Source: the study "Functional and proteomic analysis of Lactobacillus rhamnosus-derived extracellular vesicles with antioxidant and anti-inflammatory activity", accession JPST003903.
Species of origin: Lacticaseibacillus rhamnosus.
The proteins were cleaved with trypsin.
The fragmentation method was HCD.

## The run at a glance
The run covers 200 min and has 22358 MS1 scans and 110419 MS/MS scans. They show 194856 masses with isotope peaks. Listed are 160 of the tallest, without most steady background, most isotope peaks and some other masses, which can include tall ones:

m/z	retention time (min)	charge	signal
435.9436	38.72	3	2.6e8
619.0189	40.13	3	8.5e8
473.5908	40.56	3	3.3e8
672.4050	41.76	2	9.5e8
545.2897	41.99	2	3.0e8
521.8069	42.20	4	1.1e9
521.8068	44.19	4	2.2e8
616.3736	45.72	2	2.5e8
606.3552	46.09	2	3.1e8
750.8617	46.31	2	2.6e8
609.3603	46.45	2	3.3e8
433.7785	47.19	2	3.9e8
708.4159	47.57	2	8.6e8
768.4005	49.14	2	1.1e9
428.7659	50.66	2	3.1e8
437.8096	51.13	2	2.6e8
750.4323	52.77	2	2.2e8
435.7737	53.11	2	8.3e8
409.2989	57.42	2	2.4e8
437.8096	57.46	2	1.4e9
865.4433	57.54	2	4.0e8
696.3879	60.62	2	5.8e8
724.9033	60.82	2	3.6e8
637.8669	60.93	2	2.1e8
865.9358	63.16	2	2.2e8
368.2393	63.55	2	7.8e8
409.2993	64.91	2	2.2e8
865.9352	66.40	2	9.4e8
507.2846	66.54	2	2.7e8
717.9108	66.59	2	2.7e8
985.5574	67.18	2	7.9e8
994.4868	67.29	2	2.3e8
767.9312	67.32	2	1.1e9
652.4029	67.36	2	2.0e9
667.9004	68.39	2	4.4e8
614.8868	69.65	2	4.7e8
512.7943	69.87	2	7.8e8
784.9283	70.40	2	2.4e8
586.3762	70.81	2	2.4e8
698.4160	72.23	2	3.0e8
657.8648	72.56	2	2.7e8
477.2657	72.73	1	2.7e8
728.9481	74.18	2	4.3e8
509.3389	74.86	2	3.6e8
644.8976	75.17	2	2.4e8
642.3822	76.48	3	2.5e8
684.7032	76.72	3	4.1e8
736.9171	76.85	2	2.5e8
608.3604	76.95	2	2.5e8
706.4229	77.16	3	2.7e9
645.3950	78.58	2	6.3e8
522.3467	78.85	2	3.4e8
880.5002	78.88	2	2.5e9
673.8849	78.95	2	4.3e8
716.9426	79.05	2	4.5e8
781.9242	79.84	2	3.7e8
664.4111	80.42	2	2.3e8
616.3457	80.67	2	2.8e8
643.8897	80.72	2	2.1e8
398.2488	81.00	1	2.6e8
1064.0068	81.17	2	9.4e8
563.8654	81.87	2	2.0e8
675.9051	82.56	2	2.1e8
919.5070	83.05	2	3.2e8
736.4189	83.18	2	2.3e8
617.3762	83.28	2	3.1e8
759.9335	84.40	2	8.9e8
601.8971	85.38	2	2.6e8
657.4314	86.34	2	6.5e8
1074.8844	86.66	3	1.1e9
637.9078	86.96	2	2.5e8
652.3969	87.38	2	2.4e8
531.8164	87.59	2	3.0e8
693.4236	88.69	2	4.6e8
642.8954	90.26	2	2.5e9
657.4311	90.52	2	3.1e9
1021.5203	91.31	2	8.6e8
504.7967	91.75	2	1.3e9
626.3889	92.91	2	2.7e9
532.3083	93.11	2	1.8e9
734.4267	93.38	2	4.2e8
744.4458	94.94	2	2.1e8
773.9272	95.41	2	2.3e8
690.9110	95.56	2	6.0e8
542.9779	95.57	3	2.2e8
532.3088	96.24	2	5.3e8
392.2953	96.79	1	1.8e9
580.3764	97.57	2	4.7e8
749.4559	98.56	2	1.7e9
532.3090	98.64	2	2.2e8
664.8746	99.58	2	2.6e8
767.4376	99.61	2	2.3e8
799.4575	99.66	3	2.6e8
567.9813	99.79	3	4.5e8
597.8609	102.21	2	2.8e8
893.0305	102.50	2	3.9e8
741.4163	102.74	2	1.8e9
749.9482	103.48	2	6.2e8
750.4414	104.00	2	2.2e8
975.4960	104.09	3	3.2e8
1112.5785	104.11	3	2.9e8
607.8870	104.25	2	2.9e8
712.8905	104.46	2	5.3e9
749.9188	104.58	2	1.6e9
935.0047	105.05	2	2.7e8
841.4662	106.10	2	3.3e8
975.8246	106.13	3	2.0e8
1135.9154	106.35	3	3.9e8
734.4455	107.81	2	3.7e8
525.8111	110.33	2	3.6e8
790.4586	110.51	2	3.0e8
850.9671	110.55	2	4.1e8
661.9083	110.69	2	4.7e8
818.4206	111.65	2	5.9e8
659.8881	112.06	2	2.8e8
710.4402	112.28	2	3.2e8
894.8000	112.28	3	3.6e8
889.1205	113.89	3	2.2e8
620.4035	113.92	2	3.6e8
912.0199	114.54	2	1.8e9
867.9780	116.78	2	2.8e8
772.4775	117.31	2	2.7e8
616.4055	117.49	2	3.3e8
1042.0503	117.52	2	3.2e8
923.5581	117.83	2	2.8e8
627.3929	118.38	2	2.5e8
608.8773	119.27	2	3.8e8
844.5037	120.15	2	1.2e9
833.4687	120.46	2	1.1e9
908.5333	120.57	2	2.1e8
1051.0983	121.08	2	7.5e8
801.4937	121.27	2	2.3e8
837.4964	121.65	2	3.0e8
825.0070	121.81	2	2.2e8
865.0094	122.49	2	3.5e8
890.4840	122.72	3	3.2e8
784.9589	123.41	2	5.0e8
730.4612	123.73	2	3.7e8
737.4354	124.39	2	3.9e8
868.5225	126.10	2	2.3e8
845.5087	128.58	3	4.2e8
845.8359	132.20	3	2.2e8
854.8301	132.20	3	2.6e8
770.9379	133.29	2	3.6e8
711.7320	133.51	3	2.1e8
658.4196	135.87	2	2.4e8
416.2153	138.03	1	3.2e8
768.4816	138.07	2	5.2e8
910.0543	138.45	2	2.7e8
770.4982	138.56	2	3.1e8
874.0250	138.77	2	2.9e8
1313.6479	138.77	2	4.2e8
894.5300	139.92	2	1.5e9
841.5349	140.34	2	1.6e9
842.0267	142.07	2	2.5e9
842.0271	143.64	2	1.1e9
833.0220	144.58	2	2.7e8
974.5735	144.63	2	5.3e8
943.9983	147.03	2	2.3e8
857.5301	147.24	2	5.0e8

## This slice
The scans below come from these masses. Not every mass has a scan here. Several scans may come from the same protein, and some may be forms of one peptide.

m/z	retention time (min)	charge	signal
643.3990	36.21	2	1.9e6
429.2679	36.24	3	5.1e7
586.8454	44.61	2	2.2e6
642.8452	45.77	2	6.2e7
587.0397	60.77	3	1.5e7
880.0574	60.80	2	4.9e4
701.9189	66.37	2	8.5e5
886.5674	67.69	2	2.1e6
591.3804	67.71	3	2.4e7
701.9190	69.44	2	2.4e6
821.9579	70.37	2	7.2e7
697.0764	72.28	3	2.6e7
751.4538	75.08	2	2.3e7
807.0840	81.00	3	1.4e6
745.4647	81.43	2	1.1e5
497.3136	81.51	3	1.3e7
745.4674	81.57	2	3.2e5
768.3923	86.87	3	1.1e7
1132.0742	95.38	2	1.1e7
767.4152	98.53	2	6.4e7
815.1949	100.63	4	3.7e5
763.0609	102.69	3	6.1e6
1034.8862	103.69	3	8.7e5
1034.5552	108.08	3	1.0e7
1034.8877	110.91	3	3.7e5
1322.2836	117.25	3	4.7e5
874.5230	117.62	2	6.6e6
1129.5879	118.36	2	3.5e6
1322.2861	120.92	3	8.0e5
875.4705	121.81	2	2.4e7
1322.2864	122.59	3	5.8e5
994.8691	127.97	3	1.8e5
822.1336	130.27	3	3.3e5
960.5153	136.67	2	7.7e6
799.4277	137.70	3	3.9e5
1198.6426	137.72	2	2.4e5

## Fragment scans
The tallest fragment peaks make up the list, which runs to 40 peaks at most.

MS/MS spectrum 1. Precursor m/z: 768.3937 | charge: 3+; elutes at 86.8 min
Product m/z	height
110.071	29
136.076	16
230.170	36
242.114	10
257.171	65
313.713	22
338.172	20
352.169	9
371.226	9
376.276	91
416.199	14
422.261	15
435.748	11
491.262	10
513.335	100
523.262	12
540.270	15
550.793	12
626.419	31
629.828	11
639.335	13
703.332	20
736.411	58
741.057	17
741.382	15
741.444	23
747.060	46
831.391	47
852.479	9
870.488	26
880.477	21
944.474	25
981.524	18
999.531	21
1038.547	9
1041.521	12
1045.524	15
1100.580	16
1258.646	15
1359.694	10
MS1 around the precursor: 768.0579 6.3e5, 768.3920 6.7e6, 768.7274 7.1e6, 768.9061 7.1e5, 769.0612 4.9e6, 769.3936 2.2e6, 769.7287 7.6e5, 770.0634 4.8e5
Proposed sequence: [TMT6plex]-M[Oxidation]YYQLTGTTEEDLHK[TMT6plex] (confidence 99%)
Annotation:
513.335,y2
376.276,y1
257.171,y2^2+
831.391,b4
747.060,prec-CH4SO^3+
230.170,cleaved tag
626.419,y3
110.071,H immonium
870.488,y5
944.474,b5
741.444,y4
313.713,y3^2+
999.531,y6
880.477,b5-CH4SO
703.332,b3
981.524,y6-H2O
136.076,Y immonium
1100.580,y7
1258.646,y9
1045.524,b6
540.270,b2
639.335,b3-CH4SO
550.793,y7^2+
435.748,y5^2+
629.828,y9^2+
1359.694,y10
491.262,y6-H2O^2+
371.226,y4^2+
1038.547,b7-CH4SO
852.479,y5-H2O

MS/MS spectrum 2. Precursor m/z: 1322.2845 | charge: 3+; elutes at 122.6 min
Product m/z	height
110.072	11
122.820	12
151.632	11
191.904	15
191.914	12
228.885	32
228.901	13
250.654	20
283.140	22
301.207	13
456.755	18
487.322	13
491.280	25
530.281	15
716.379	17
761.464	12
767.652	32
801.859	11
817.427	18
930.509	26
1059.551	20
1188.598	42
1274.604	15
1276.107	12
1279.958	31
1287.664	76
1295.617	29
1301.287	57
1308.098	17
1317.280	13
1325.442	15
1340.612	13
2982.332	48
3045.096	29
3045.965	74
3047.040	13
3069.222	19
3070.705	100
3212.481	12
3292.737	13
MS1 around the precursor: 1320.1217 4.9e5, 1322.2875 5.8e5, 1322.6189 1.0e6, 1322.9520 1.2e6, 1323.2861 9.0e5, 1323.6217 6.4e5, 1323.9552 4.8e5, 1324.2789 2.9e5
Proposed sequence: [TMT6plex]-ATENATIEEVPNAMIEQEVHNQM[Oxidation]DQYLGNM[Oxidation]QR (confidence 25%) or [TMT6plex]-ATENATIEEVPNAM[Oxidation]IEQEVHNQM[Oxidation]DQYLGNMQR (confidence 15%) or [TMT6plex]-ATENATIEEVPNAM[Oxidation]IEQEVHNQMDQYLGNM[Oxidation]QR (confidence 15%) or something unlisted (confidence 45%)
Annotation (best match):
1287.664,b10
1188.598,b9
930.509,b7
283.140,PNA internal
1059.551,b8
817.427,b6
716.379,b5
301.207,b1
110.072,H immonium

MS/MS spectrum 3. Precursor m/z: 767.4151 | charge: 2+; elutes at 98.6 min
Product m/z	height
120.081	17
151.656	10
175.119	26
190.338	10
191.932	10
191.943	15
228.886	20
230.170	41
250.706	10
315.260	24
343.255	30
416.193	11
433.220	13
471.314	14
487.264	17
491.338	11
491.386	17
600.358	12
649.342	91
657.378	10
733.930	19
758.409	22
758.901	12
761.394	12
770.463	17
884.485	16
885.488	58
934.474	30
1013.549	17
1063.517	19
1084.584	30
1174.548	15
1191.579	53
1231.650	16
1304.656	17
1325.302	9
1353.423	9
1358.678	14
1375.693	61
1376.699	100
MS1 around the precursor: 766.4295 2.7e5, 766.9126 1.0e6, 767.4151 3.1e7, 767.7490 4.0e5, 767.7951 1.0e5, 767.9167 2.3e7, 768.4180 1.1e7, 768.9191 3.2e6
Proposed sequence: [TMT6plex]-IQEGLDQAFQR (confidence 99%)
Annotation:
649.342,y5
885.488,b6
1191.579,y10
230.170,cleaved tag
343.255,b1
1084.584,b8
934.474,y8
175.119,y1
315.260,a1
758.409,prec-H2O^2+
1063.517,y9
120.081,F immonium
1013.549,b7
770.463,b5
1231.650,b9
1174.548,y10-NH3
471.314,b2
433.220,y3-NH3
600.358,b3
758.901,prec-NH3^2+
657.378,b4

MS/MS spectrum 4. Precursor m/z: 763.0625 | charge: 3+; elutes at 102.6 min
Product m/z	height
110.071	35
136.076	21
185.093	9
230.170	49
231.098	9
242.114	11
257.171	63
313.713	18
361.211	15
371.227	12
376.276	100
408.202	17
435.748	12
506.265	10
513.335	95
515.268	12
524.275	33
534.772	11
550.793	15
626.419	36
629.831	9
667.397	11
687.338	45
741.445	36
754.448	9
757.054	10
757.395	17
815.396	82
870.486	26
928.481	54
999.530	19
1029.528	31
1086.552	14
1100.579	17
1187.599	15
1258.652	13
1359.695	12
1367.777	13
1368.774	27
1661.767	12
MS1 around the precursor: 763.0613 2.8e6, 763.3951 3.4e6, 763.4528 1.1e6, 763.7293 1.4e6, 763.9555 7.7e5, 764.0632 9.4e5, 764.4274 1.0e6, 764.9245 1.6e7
Compared with scan 1, this peptide measures about 15.99 Da lighter. Shared peaks include scan 1's y5, y5^2+, y6, y7, y7^2+, y9, y9^2+ and y10. Moved by the same mass: that scan's b2 to 524.275, b3 to 687.338, b4 to 815.396, b5 to 928.481, b6 to 1029.528.
Proposed sequence: [TMT6plex]-MYYQLTGTTEEDLHK[TMT6plex] (confidence 99%)
Annotation:
376.276,y1
513.335,y2
815.396,b4
257.171,y2^2+
928.481,b5
230.170,cleaved tag
687.338,b3
741.445,y4
626.419,y3
110.071,H immonium
524.275,b2
1029.528,b6
870.486,y5
136.076,Y immonium
999.530,y6
313.713,y3^2+
757.395,prec-H2O^3+ iso1
1100.579,y7
550.793,y7^2+
1187.599,b8
361.211,b1
1086.552,b7
1258.652,y9
435.748,y5^2+
1359.695,y10
1661.767,b12
371.227,y4^2+
757.054,prec-H2O^3+
506.265,b2-H2O
231.098,TE internal
629.831,y9^2+

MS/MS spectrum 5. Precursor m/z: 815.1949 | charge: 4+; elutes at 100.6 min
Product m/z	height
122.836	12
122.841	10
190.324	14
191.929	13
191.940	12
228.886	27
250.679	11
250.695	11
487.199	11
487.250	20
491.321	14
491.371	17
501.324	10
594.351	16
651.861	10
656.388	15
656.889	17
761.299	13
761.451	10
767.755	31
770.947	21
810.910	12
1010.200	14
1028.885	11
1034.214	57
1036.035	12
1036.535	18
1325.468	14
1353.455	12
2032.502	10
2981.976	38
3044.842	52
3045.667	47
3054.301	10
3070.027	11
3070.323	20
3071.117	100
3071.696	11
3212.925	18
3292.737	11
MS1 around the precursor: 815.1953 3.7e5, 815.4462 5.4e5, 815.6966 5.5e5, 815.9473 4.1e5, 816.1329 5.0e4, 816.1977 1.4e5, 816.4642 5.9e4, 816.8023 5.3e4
Proposed sequence: [TMT6plex]-GVEVPK[TMT6plex]QDVEVSDDDVNAELEK[TMT6plex]R (confidence 60%) or something unlisted (confidence 40%)
Annotation:
1036.535,b15^2+ iso1
656.889,b8^2+ iso1
594.351,y8^2+
656.388,b8^2+
1036.035,b15^2+
761.451,b10-H2O^2+
651.861,y9^2+

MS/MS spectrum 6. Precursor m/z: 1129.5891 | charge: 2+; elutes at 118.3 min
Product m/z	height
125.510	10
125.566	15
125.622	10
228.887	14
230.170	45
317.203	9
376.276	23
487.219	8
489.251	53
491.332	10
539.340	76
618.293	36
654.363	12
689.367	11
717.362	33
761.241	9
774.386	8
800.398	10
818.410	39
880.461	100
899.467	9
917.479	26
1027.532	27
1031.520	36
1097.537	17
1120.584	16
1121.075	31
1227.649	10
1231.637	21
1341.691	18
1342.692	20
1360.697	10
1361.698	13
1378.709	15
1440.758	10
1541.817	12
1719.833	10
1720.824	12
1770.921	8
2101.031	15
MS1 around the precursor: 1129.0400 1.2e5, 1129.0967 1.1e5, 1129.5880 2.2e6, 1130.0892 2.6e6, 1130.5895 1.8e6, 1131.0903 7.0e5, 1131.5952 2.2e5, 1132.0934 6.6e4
Proposed sequence: [TMT6plex]-SGDEVTVNVTFPEDYK[TMT6plex] (confidence 99%)
Annotation:
880.461,y5
539.340,y2
489.251,b3
230.170,cleaved tag
818.410,b6
1031.520,b8
618.293,b4
717.362,b5
1121.075,prec-NH3^2+
1027.532,y6
917.479,b7
376.276,y1
1231.637,b10
1342.692,y9 iso1
1341.691,y9
1120.584,prec-H2O^2+
1378.709,b11
1361.698,b11-H2O iso1
1720.824,b14 iso1
654.363,y3
1541.817,y11
689.367,a5
1227.649,y8
1719.833,b14
1360.697,b11-H2O
800.398,b6-H2O
1440.758,y10
899.467,b7-H2O
317.203,b1

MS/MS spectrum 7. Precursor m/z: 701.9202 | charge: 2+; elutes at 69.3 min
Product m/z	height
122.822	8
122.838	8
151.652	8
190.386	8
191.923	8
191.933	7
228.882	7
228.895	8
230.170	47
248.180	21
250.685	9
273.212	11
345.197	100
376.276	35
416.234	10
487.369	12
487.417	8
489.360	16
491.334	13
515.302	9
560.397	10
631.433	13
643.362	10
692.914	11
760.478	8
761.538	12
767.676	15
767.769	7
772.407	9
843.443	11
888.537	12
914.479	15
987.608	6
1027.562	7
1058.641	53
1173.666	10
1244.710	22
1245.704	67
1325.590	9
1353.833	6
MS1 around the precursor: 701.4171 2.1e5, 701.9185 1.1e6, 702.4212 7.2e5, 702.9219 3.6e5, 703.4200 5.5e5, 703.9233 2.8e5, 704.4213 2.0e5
Proposed sequence: [TMT6plex]-N[Deamidated]AVQEAAIK[TMT6plex] (confidence 99%)
Annotation:
345.197,b1
1058.641,y8
230.170,cleaved tag
376.276,y1
489.360,y2
914.479,b7
631.433,y4
888.537,y6
692.914,prec-H2O^2+
843.443,b6
643.362,b4
560.397,y3
416.234,b2
772.407,b5
515.302,b3
760.478,y5
1027.562,b8
987.608,y7

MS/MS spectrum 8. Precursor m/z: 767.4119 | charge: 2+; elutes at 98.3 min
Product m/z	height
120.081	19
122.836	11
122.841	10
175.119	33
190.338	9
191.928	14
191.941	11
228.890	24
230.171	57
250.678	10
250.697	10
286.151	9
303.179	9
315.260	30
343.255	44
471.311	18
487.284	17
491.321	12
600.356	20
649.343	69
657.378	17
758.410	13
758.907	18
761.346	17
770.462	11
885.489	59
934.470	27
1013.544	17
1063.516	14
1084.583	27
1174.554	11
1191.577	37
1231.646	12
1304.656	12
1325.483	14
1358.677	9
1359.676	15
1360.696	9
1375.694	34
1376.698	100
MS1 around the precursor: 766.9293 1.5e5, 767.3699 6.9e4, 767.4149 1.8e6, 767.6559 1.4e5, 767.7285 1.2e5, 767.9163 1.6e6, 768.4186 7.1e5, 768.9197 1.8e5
The same precursor as scan 3 and at about the same time. Recurring here: scan 3's b7, b8, b9, y1, y5, y8, y9 and y10.
Proposed sequence: [TMT6plex]-IQEGLDQAFQR (confidence 99%)
Annotation:
649.343,y5
885.489,b6
230.171,cleaved tag
343.255,b1
1191.577,y10
175.119,y1
315.260,a1
1084.583,b8
934.470,y8
600.356,b3
120.081,F immonium
758.907,prec-NH3^2+
471.311,b2
657.378,b4
1013.544,b7
1063.516,y9
758.410,prec-H2O^2+
1231.646,b9
1174.554,y10-NH3
770.462,b5
286.151,y2-NH3
303.179,y2

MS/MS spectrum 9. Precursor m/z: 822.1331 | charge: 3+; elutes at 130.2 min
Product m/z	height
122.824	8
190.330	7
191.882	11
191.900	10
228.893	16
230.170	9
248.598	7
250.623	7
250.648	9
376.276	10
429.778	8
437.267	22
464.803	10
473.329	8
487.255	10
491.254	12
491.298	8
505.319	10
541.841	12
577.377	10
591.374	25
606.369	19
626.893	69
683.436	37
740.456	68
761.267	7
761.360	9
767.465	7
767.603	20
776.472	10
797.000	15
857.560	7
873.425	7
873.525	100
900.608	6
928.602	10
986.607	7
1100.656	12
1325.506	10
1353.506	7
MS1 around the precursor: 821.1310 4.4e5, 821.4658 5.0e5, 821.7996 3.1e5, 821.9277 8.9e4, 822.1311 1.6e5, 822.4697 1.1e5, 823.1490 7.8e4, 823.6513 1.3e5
Proposed sequence: [TMT6plex]-K[TMT6plex]GTNDGELTFEIDLPK[TMT6plex] (confidence 40%) or something unlisted (confidence 60%)
Annotation:
683.436,y4-H2O
376.276,y1
230.170,cleaved tag
473.329,y2
Another precursor seems to contribute: [TMT6plex]-K[TMT6plex]GVNAPGVAINLPGITEK[TMT6plex]/3 at m/z 822.51, with y2 505.319, y3 606.369, y5 776.472, b4 857.560, y6 873.525, b5 928.602, y7 986.607, y8 1100.656

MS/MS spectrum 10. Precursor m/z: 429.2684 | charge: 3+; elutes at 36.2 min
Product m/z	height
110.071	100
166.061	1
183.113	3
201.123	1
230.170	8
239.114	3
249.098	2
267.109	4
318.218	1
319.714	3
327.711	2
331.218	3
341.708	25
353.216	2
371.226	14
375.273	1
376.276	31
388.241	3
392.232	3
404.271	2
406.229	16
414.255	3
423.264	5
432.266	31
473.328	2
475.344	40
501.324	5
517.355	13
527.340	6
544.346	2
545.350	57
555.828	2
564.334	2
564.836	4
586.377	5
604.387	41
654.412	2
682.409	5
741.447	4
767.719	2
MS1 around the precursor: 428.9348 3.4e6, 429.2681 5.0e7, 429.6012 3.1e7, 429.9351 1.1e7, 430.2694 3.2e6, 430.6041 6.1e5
Proposed sequence: [TMT6plex]-TTIHEVK[TMT6plex] (confidence 99%)
Annotation:
110.071,H immonium
545.350,b3
604.387,y3
475.344,y2
432.266,b2
376.276,y1
341.708,b4^2+
406.229,b5^2+
371.226,y4^2+
517.355,a3
230.170,cleaved tag
527.340,b3-H2O
586.377,y3-H2O
682.409,b4
423.264,prec-H2O^3+
267.109,HE internal
741.447,y4
331.218,b1
414.255,b2-H2O
239.114,HE-CO internal
404.271,a2
249.098,HE-H2O internal
654.412,a4

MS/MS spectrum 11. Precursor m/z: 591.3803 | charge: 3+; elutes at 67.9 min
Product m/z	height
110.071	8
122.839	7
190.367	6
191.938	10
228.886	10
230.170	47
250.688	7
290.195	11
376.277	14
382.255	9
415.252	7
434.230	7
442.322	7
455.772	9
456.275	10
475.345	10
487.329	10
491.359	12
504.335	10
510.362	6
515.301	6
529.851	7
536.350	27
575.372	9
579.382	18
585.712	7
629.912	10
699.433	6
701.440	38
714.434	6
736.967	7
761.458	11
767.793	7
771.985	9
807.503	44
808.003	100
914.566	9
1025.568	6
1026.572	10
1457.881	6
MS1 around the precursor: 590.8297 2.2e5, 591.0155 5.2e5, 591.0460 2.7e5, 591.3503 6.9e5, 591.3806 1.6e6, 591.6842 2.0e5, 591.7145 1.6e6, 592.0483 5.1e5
Proposed sequence: [TMT6plex]-ANVTVK[TMT6plex]PEVK[TMT6plex] (confidence 99%)
Annotation:
230.170,cleaved tag
701.440,y4
536.350,b6^2+
579.382,y6^2+
376.277,y1
629.912,y7^2+
475.345,y2
415.252,b2
529.851,y5^2+
585.712,prec-NH3^3+
714.434,b5

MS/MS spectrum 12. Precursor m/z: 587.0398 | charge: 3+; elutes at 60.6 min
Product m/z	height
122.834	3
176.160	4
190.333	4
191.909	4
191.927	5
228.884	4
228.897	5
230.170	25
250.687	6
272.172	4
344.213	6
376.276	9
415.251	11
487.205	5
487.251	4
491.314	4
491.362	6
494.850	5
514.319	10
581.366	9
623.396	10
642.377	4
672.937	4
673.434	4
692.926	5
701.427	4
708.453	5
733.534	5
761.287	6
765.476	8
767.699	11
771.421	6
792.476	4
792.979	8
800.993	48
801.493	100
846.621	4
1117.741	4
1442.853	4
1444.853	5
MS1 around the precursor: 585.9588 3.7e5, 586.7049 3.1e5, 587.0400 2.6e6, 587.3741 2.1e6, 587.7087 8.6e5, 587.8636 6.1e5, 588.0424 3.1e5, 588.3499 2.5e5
Proposed sequence: [TMT6plex]-NAVQEAAIK[TMT6plex]K[TMT6plex] (confidence 99%)
Annotation:
230.170,cleaved tag
415.251,b2
623.396,y7^2+
514.319,b3
581.366,prec-NH3^3+
376.276,y1
344.213,b1
771.421,b5
733.534,y2
708.453,y9^2+
494.850,y5^2+
673.434,y8^2+ iso1
672.937,y8^2+
846.621,y3
642.377,b4
1117.741,y6

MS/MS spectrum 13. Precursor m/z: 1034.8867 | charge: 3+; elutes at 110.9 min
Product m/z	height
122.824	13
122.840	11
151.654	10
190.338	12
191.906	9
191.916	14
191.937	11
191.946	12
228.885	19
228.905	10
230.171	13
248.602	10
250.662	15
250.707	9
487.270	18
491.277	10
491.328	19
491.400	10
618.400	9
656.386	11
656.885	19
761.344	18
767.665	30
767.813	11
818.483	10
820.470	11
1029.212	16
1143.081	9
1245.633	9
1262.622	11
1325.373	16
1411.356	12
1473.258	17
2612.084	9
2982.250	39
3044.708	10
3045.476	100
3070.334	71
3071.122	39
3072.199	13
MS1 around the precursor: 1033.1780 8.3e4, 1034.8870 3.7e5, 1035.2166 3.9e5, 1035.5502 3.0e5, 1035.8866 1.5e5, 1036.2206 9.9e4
Proposed sequence: [TMT6plex]-GVEVPK[TMT6plex]QDVEVSDDDVN[Deamidated]AELEK[TMT6plex] (confidence 45%) or [TMT6plex]-GVEVPK[TMT6plex]Q[Deamidated]DVEVSDDDVNAELEK[TMT6plex] (confidence 15%) or something unlisted (confidence 40%)
Annotation (best match):
1029.212,prec-NH3^3+
230.171,cleaved tag
656.386,b8^2+
1262.622,y9
818.483,y5
618.400,y3
1143.081,b17^2+

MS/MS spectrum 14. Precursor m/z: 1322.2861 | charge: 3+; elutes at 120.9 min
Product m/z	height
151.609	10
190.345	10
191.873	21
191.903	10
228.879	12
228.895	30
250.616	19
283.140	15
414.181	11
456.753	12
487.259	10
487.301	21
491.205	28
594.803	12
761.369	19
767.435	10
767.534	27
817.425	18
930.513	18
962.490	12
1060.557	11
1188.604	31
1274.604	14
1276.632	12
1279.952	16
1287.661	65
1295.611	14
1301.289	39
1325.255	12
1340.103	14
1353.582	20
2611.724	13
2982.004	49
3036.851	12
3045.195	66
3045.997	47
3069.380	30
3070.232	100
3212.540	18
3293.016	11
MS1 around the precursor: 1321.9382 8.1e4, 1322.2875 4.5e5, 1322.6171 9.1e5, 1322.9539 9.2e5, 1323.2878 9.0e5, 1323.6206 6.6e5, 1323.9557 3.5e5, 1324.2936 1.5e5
Proposed sequence: [TMT6plex]-ATENATIEEVPNAMIEQEVHNQM[Oxidation]DQYLGNM[Oxidation]QR (confidence 25%) or [TMT6plex]-ATENATIEEVPNAM[Oxidation]IEQEVHNQM[Oxidation]DQYLGNMQR (confidence 15%) or [TMT6plex]-ATENATIEEVPNAM[Oxidation]IEQEVHNQMDQYLGNM[Oxidation]QR (confidence 15%) or something unlisted (confidence 45%)
Annotation (best match):
1287.661,b10
1188.604,b9
930.513,b7
817.425,b6

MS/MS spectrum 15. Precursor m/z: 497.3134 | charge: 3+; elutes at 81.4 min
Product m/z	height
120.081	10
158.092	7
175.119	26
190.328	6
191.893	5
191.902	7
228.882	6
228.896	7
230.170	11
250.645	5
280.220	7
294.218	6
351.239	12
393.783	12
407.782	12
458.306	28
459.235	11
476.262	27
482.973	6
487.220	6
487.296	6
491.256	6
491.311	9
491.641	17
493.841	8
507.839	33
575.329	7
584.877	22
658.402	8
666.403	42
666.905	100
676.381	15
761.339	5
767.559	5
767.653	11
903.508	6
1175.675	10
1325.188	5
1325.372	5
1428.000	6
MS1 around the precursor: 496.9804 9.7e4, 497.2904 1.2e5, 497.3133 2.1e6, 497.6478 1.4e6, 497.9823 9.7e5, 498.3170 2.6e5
Proposed sequence: [TMT6plex]-K[TMT6plex]NLTVPGFR (confidence 99%)
Annotation:
507.839,b5^2+
458.306,b4^2+
476.262,y4
175.119,y1
584.877,b7^2+
491.641,prec-NH3^3+
676.381,y6
407.782,b3^2+
351.239,b2^2+
230.170,cleaved tag
459.235,y4-NH3
120.081,F immonium
491.311,prec-H2O^3+
158.092,y1-NH3
575.329,y5
294.218,b1^2+
903.508,y8

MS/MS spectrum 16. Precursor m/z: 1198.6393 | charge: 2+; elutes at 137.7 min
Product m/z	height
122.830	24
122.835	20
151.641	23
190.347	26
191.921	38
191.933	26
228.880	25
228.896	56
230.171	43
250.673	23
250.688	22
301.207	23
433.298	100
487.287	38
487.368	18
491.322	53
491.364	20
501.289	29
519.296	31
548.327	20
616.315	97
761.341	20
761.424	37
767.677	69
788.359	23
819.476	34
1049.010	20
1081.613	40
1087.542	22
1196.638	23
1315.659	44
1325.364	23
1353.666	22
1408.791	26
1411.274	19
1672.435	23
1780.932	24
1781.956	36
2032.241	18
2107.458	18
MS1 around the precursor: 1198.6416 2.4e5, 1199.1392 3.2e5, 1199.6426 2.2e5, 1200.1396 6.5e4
Proposed sequence: [TMT6plex]-AAEN[Deamidated]GDTVVIDYVGTIDGK[TMT6plex] (confidence 99%)
Annotation:
433.298,y2
616.315,b4
1315.659,b11
230.171,cleaved tag
1081.613,y8
819.476,y6
501.289,b3
1408.791,y11
1780.932,y15
788.359,b6
1196.638,y9
301.207,b1
1087.542,b9
548.327,y3

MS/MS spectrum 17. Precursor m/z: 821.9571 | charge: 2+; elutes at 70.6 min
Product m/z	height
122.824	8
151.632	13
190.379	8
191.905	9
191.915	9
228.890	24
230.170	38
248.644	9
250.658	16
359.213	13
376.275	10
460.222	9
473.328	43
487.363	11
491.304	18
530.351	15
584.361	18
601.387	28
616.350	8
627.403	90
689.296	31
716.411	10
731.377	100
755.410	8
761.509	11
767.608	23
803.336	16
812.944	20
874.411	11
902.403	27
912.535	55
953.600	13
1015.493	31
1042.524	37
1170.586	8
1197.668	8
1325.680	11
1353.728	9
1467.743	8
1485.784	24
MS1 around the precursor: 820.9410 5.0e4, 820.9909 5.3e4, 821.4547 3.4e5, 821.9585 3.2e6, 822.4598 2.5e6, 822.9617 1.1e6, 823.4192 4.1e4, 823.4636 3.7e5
Proposed sequence: [TMT6plex]-ESGIDPVDQPK[TMT6plex] (confidence 99%)
Annotation:
731.377,b5
912.535,y6
473.328,y2
230.170,cleaved tag
1042.524,b8
601.387,y3
812.944,prec-H2O^2+
584.361,y3-NH3
359.213,b1
376.275,y1
716.411,y4
1170.586,b9
616.350,b4
1197.668,y9

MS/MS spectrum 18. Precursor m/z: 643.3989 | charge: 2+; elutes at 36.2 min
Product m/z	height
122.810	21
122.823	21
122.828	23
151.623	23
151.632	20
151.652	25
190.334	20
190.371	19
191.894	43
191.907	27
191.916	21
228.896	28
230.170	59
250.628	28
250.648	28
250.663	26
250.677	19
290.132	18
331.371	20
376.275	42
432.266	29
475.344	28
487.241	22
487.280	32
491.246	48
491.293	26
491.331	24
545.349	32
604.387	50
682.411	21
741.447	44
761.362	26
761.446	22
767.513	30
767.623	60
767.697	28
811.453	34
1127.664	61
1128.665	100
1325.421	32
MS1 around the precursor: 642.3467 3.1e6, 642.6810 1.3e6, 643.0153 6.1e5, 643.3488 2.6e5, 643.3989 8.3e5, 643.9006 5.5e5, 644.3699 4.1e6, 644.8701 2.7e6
The same neutral mass as scan 10, at another charge and at about the same time. Shared peaks include scan 10's b2, b3, b4, y1, y2, y3 and y4.
Proposed sequence: [TMT6plex]-TTIHEVK[TMT6plex] (confidence 99%)
Annotation:
230.170,cleaved tag
604.387,y3
741.447,y4
376.275,y1
811.453,b5
545.349,b3
432.266,b2
475.344,y2
682.411,b4

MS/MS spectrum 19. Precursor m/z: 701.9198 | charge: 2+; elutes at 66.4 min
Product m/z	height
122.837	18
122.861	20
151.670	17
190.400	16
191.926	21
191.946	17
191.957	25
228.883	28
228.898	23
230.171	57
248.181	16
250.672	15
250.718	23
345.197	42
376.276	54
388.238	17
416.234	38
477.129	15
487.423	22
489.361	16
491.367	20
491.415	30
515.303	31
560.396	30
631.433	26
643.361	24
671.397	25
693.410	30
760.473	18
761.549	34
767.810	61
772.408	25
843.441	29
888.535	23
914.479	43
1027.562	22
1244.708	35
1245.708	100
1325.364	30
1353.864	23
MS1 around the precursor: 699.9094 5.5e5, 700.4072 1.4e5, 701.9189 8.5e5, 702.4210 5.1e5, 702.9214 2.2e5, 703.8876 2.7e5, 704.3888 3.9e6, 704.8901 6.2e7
The same precursor as scan 7, but 3 min earlier. The peaks in common include that scan's b7, b8, y1, y2, y3, y4, y5 and y6.
Proposed sequence: [TMT6plex]-N[Deamidated]AVQEAAIK[TMT6plex] (confidence 99%)
Annotation:
230.171,cleaved tag
376.276,y1
914.479,b7
345.197,b1
416.234,b2
515.303,b3
560.396,y3
693.410,prec-NH3^2+
843.441,b6
631.433,y4
772.408,b5
643.361,b4
888.535,y6
1027.562,b8
760.473,y5
388.238,a2
489.361,y2

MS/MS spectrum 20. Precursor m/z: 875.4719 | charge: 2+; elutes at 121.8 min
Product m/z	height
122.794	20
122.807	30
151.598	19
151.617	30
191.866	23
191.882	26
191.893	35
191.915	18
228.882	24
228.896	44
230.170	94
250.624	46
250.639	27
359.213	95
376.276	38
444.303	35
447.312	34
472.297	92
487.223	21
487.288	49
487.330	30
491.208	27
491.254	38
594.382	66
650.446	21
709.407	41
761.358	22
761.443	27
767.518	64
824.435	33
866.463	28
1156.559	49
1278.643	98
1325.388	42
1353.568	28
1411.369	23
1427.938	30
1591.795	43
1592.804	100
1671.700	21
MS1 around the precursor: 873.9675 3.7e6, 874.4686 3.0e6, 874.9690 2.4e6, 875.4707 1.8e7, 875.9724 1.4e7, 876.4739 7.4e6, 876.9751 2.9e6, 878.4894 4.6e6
Proposed sequence: [TMT6plex]-ELPELDDDFAK[TMT6plex] (confidence 99%)
Annotation:
1278.643,y9
359.213,b1
230.170,cleaved tag
472.297,b2
594.382,y3
1156.559,b8
709.407,y4
376.276,y1
444.303,a2
447.312,y2
824.435,y5
866.463,prec-H2O^2+

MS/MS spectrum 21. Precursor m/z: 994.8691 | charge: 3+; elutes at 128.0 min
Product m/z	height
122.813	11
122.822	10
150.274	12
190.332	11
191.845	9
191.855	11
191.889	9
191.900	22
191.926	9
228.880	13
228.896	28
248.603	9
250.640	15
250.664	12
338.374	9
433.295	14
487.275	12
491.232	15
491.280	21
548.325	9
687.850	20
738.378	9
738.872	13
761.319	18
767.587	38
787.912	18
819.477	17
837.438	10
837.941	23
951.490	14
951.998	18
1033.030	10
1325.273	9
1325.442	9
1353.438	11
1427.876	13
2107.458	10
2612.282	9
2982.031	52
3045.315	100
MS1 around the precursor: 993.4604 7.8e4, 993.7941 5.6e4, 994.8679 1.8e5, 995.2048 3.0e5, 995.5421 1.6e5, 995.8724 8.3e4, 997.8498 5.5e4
Compared with scan 16, the neutral mass is about 586.32 Da heavier. The peaks in common include scan 16's y2, y3 and y6.
Proposed sequence: [TMT6plex]-DDK[TMT6plex]AAENGDTVVIDYVGTIDGK[TMT6plex] (confidence 90%)
Annotation:
687.850,b9^2+
951.998,b14^2+ iso1
787.912,b11^2+
819.477,y6
433.295,y2
951.490,b14^2+
837.438,b12^2+
1033.030,b15^2+
548.325,y3
738.378,b10^2+

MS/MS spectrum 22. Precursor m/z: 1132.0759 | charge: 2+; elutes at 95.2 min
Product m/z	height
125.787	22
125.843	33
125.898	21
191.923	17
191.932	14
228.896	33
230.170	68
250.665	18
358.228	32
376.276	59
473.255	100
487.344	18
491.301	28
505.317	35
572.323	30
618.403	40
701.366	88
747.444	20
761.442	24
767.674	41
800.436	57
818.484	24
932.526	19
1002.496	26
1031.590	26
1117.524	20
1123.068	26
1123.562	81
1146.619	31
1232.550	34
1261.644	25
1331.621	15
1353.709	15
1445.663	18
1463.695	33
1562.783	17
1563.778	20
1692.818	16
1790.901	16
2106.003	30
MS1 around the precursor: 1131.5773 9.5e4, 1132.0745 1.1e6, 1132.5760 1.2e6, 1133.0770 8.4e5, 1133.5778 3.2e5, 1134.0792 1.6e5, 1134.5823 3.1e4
Proposed sequence: [TMT6plex]-QDVEVSDDDVNAELEK[TMT6plex] (confidence 99%)
Annotation:
473.255,b2
701.366,b4
1123.562,prec-NH3^2+
230.170,cleaved tag
376.276,y1
800.436,b5
618.403,y3
505.317,y2
1232.550,b9
1463.695,y11
358.228,b1
1146.619,y8
572.323,b3
1123.068,prec-H2O^2+
1002.496,b7
1031.590,y7
1261.644,y9
818.484,y5
1563.778,y12 iso1
1117.524,b8
747.444,y4
932.526,y6
1445.663,b11
1562.783,y12
1790.901,y14
1331.621,b10

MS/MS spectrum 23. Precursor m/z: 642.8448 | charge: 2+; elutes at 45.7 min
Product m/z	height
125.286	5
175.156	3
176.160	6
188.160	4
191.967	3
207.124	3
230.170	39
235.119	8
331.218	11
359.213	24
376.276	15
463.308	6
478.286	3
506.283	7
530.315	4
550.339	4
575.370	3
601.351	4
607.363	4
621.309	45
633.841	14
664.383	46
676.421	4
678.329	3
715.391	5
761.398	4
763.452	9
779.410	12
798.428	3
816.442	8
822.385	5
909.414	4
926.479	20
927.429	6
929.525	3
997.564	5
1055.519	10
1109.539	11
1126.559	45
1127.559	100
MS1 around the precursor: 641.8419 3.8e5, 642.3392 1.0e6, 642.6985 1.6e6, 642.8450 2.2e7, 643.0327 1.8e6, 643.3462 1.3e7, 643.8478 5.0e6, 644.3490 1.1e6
Proposed sequence: [TMT6plex]-EFDGGSSK[TMT6plex] (confidence 99%)
Annotation:
664.383,y5
621.309,b3
230.170,cleaved tag
359.213,b1
926.479,y7
376.276,y1
633.841,prec-H2O^2+
779.410,y6
331.218,a1
506.283,b2
463.308,y2
822.385,b6
607.363,y4
909.414,b7
550.339,y3
761.398,y6-H2O
678.329,b4
478.286,a2

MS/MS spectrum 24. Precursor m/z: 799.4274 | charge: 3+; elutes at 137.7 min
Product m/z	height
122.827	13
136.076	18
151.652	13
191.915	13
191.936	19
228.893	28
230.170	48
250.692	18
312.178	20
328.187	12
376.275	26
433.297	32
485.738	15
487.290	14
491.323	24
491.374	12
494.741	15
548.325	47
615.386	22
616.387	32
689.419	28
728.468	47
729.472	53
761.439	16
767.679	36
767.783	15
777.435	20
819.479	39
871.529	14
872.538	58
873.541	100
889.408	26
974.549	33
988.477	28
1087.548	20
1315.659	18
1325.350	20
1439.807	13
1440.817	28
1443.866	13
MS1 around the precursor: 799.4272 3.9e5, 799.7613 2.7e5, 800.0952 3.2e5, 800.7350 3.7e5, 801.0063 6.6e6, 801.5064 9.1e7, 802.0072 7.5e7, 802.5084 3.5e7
Same neutral mass as scan 16, in a different charge state and at about the same time. Shared peaks include scan 16's b9, b11, y2, y3 and y6.
Proposed sequence: [TMT6plex]-AAEN[Deamidated]GDTVVIDYVGTIDGK[TMT6plex] (confidence 80%) or something unlisted (confidence 20%)
Annotation:
230.170,cleaved tag
548.325,y3
819.479,y6
433.297,y2
988.477,b8
376.275,y1
889.408,b7
1087.548,b9
136.076,Y immonium
1315.659,b11
328.187,VID internal

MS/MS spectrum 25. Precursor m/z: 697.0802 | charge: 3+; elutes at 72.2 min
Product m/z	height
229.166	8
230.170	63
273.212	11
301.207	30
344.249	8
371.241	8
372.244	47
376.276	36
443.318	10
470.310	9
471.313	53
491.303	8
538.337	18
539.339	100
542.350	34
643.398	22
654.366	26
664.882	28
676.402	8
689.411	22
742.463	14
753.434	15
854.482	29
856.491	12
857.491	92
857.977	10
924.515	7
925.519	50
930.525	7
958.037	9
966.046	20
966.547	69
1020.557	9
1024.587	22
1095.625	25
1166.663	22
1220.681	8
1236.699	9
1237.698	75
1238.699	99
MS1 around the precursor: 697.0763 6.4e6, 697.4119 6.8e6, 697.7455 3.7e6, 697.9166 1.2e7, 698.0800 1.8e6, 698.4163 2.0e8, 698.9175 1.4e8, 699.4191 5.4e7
Proposed sequence: [TMT6plex]-EQQAELVVK[TMT6plex]DDK[TMT6plex] (confidence 60%) or something unlisted (confidence 40%)
Annotation:
857.491,b11^2+
230.170,cleaved tag
376.276,y1
491.303,y2

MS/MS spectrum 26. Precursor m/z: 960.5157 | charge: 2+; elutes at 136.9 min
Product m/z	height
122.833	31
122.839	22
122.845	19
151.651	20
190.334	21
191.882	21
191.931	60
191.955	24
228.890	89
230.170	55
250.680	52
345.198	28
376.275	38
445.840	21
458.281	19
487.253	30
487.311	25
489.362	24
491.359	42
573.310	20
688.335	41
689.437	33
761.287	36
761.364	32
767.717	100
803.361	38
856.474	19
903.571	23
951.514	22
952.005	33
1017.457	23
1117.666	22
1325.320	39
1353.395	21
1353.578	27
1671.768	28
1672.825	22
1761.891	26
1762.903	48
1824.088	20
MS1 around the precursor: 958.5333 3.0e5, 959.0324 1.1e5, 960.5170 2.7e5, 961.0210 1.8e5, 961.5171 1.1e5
Proposed sequence: [TMT6plex]-DLDDDVDTLAELK[TMT6plex] (confidence 99%)
Annotation:
230.170,cleaved tag
688.335,b4
376.275,y1
803.361,b5
689.437,y4
952.005,prec-NH3^2+
345.198,b1
489.362,y2
1017.457,b7
903.571,y6
1117.666,y8
951.514,prec-H2O^2+
573.310,b3
458.281,b2

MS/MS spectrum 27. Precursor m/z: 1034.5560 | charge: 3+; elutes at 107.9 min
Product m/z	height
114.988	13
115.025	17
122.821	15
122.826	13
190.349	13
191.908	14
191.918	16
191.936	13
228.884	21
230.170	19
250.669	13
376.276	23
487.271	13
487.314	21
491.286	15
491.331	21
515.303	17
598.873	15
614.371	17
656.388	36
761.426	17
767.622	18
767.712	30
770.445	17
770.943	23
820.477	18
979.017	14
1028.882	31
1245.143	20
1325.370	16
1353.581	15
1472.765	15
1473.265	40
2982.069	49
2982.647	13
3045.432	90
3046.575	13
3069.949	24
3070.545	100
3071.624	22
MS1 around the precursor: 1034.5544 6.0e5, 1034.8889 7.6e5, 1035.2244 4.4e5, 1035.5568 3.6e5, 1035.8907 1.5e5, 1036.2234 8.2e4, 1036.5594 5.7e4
Proposed sequence: [TMT6plex]-GVEVPK[TMT6plex]QDVEVSDDDVNAELEK[TMT6plex] (confidence 90%)
Annotation:
656.388,b8^2+
1028.882,prec-NH3^3+
376.276,y1
770.943,b10^2+ iso1
230.170,cleaved tag
770.445,b10^2+
515.303,b3
614.371,b4
598.873,b7^2+

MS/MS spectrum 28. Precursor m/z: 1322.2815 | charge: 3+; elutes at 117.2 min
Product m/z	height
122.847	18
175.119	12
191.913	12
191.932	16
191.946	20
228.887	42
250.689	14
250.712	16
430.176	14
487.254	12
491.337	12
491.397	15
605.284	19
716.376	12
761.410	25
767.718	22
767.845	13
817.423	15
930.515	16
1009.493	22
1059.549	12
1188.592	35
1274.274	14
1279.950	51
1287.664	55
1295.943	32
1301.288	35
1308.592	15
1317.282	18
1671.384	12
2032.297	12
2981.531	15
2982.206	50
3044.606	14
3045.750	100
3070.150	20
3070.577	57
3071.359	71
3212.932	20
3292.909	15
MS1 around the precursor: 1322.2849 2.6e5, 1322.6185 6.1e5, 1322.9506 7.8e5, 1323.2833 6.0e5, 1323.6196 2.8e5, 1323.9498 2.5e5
Proposed sequence: [TMT6plex]-ATENATIEEVPNAM[Oxidation]IEQEVHNQM[Oxidation]DQYLGNMQR (confidence 90%)
Annotation:
1287.664,b10
1188.592,b9
1009.493,y8
605.284,y5
930.515,b7
817.423,b6
175.119,y1
1059.549,b8
716.376,b5

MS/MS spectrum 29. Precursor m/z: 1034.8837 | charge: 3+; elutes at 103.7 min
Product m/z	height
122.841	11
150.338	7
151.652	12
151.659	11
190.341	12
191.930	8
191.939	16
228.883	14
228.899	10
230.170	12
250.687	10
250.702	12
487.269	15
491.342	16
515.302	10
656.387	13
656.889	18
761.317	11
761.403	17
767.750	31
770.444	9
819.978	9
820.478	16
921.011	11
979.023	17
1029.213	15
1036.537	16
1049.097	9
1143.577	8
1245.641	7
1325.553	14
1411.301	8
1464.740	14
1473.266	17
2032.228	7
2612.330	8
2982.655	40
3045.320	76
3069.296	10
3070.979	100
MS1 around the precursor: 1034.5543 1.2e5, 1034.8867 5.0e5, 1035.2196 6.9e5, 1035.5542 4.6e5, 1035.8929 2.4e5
Proposed sequence: [TMT6plex]-GVEVPK[TMT6plex]Q[Deamidated]DVEVSDDDVNAELEK[TMT6plex] (confidence 35%) or something unlisted (confidence 65%)
Annotation:
656.889,b8^2+
979.023,b14^2+
820.478,b11^2+
1036.537,b15^2+
1029.213,prec-NH3^3+

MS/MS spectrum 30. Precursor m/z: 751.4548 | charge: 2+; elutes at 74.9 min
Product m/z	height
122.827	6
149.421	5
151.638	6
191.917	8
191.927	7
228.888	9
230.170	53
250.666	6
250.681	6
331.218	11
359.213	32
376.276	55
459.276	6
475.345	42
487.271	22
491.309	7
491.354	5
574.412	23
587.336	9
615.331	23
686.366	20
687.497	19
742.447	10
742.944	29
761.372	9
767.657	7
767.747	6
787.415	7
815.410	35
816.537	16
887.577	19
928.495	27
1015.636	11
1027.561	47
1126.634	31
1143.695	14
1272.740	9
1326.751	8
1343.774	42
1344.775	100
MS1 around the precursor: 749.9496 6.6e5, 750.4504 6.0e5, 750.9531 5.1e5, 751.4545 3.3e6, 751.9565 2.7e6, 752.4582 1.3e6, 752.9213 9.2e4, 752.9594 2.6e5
Proposed sequence: [TMT6plex]-EQQAELVVK[TMT6plex] (confidence 99%)
Annotation:
376.276,y1
230.170,cleaved tag
1027.561,b7
475.345,y2
815.410,b5
359.213,b1
1126.634,b8
742.944,prec-NH3^2+
928.495,b6
574.412,y3
615.331,b3
487.271,b2
686.366,b4
887.577,y6
687.497,y4
816.537,y5
1143.695,y8
331.218,a1
1015.636,y7
742.447,prec-H2O^2+
587.336,a3
787.415,a5
459.276,a2

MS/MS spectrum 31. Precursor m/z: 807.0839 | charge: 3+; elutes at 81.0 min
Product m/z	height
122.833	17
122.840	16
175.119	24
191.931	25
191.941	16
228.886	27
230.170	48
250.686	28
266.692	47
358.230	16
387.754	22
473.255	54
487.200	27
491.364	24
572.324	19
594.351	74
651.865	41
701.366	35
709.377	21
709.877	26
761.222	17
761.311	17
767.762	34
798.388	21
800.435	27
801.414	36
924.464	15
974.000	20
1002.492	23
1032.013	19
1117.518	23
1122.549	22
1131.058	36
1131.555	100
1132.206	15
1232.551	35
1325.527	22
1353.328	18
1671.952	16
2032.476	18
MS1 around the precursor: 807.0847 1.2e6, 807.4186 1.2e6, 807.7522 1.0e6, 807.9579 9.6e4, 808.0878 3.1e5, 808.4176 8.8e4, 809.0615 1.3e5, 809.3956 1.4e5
Compared with scan 22, this peptide measures about 156.09 Da heavier. The peaks in common include that scan's b1, b2, b3, b4, b5, b7, b8 and b9.
Proposed sequence: [TMT6plex]-QDVEVSDDDVNAELEK[TMT6plex]R (confidence 99%)
Annotation:
594.351,y8^2+
473.255,b2
230.170,cleaved tag
266.692,y2^2+
651.865,y9^2+
801.414,prec-NH3^3+
701.366,b4
1232.551,b9
800.435,b5
709.877,y10^2+ iso1
175.119,y1
1002.492,b7
1117.518,b8
387.754,y4^2+
709.377,y10^2+
974.000,y15^2+
572.324,b3
358.230,b1
924.464,y14^2+

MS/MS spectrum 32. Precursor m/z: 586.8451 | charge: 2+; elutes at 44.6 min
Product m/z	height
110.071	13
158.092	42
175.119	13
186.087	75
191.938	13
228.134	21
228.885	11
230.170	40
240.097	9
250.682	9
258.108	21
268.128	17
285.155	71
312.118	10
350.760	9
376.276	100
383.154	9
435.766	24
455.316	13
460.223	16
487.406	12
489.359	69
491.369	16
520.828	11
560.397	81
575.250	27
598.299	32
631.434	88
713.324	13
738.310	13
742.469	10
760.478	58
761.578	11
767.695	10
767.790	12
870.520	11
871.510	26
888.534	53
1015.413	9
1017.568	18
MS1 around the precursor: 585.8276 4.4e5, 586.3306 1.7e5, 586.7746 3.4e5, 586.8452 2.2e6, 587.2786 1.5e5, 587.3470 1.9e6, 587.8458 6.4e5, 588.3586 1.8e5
Relative to scan 19, this peptide measures about 230.15 Da lighter. Recurring here: that scan's y1, y2, y3, y4, y5 and y6. Moved by the same mass: scan 19's b2 to 186.087, b3 to 285.155.
Proposed sequence: NAVQEAAIK[TMT6plex] (confidence 99%)
Annotation:
376.276,y1
631.434,y4
560.397,y3
186.087,b2
285.155,b3
489.359,y2
760.478,y5
888.534,y6
158.092,a2
230.170,cleaved tag
871.510,y6-NH3
435.766,y6-H2O^2+
258.108,QE internal
228.134,VQ internal
268.128,b3-NH3
870.520,y6-H2O
742.469,y5-H2O
240.097,QE-H2O internal

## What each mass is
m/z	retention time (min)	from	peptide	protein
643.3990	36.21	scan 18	[TMT6plex]-TTIHEVK[TMT6plex]	tig
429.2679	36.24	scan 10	[TMT6plex]-TTIHEVK[TMT6plex]	tig
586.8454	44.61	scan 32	NAVQEAAIK[TMT6plex]	tig
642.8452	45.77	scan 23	[TMT6plex]-EFDGGSSK[TMT6plex]	tig
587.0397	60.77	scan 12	[TMT6plex]-NAVQEAAIK[TMT6plex]K[TMT6plex]	tig
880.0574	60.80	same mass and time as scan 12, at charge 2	[TMT6plex]-NAVQEAAIK[TMT6plex]K[TMT6plex]	tig
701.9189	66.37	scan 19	[TMT6plex]-N[Deamidated]AVQEAAIK[TMT6plex]	tig
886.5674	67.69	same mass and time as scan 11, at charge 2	[TMT6plex]-ANVTVK[TMT6plex]PEVK[TMT6plex]	tig
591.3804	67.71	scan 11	[TMT6plex]-ANVTVK[TMT6plex]PEVK[TMT6plex]	tig
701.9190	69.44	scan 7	[TMT6plex]-N[Deamidated]AVQEAAIK[TMT6plex]	tig
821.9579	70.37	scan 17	[TMT6plex]-ESGIDPVDQPK[TMT6plex]	tig
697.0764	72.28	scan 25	[TMT6plex]-EQQAELVVK[TMT6plex]DDK[TMT6plex] (uncertain)	tig, if the peptide is right
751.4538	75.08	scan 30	[TMT6plex]-EQQAELVVK[TMT6plex]	tig
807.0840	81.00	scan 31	[TMT6plex]-QDVEVSDDDVNAELEK[TMT6plex]R	tig
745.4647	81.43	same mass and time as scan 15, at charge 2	[TMT6plex]-K[TMT6plex]NLTVPGFR	tig
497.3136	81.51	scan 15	[TMT6plex]-K[TMT6plex]NLTVPGFR	tig
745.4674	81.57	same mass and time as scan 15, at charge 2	[TMT6plex]-K[TMT6plex]NLTVPGFR	tig
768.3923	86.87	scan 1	[TMT6plex]-M[Oxidation]YYQLTGTTEEDLHK[TMT6plex]	tig
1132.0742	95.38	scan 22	[TMT6plex]-QDVEVSDDDVNAELEK[TMT6plex]	tig
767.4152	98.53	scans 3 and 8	[TMT6plex]-IQEGLDQAFQR	tig
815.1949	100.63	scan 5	[TMT6plex]-GVEVPK[TMT6plex]QDVEVSDDDVNAELEK[TMT6plex]R (uncertain)	tig, if the peptide is right
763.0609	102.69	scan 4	[TMT6plex]-MYYQLTGTTEEDLHK[TMT6plex]	tig
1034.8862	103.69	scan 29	[TMT6plex]-GVEVPK[TMT6plex]Q[Deamidated]DVEVSDDDVNAELEK[TMT6plex] (only a guess)	tig, if the peptide is right
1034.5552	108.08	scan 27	[TMT6plex]-GVEVPK[TMT6plex]QDVEVSDDDVNAELEK[TMT6plex]	tig
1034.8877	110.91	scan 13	[TMT6plex]-GVEVPK[TMT6plex]QDVEVSDDDVN[Deamidated]AELEK[TMT6plex] (only a guess)	tig, if the peptide is right
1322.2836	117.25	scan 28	[TMT6plex]-ATENATIEEVPNAM[Oxidation]IEQEVHNQM[Oxidation]DQYLGNMQR	tig
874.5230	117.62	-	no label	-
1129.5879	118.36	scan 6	[TMT6plex]-SGDEVTVNVTFPEDYK[TMT6plex]	tig
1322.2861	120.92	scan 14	[TMT6plex]-ATENATIEEVPNAMIEQEVHNQM[Oxidation]DQYLGNM[Oxidation]QR (only a guess)	tig, if the peptide is right
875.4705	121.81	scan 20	[TMT6plex]-ELPELDDDFAK[TMT6plex]	tig
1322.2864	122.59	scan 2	[TMT6plex]-ATENATIEEVPNAMIEQEVHNQM[Oxidation]DQYLGNM[Oxidation]QR (only a guess)	tig, if the peptide is right
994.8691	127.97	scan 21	[TMT6plex]-DDK[TMT6plex]AAENGDTVVIDYVGTIDGK[TMT6plex]	a variant or close relative of tig
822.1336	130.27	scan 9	[TMT6plex]-K[TMT6plex]GTNDGELTFEIDLPK[TMT6plex] (only a guess)	tig, if the peptide is right
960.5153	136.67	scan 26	[TMT6plex]-DLDDDVDTLAELK[TMT6plex]	tig
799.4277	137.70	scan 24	[TMT6plex]-AAEN[Deamidated]GDTVVIDYVGTIDGK[TMT6plex] (uncertain)	a variant or close relative of tig, if the peptide is right
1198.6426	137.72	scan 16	[TMT6plex]-AAEN[Deamidated]GDTVVIDYVGTIDGK[TMT6plex]	a variant or close relative of tig

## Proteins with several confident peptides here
- Scans 1, 3, 4, 6, 7, 8, 10, 11, 12, 15, 16, 17, 18, 19, 20, 21, 22, 23, 26, 27, 28, 30, 31 and 32: 19 peptides of Trigger factor (tig, A0AAP8LX14) or of its close relatives. Scans 2, 5, 9, 13, 14, 24, 25 and 29 may belong here too.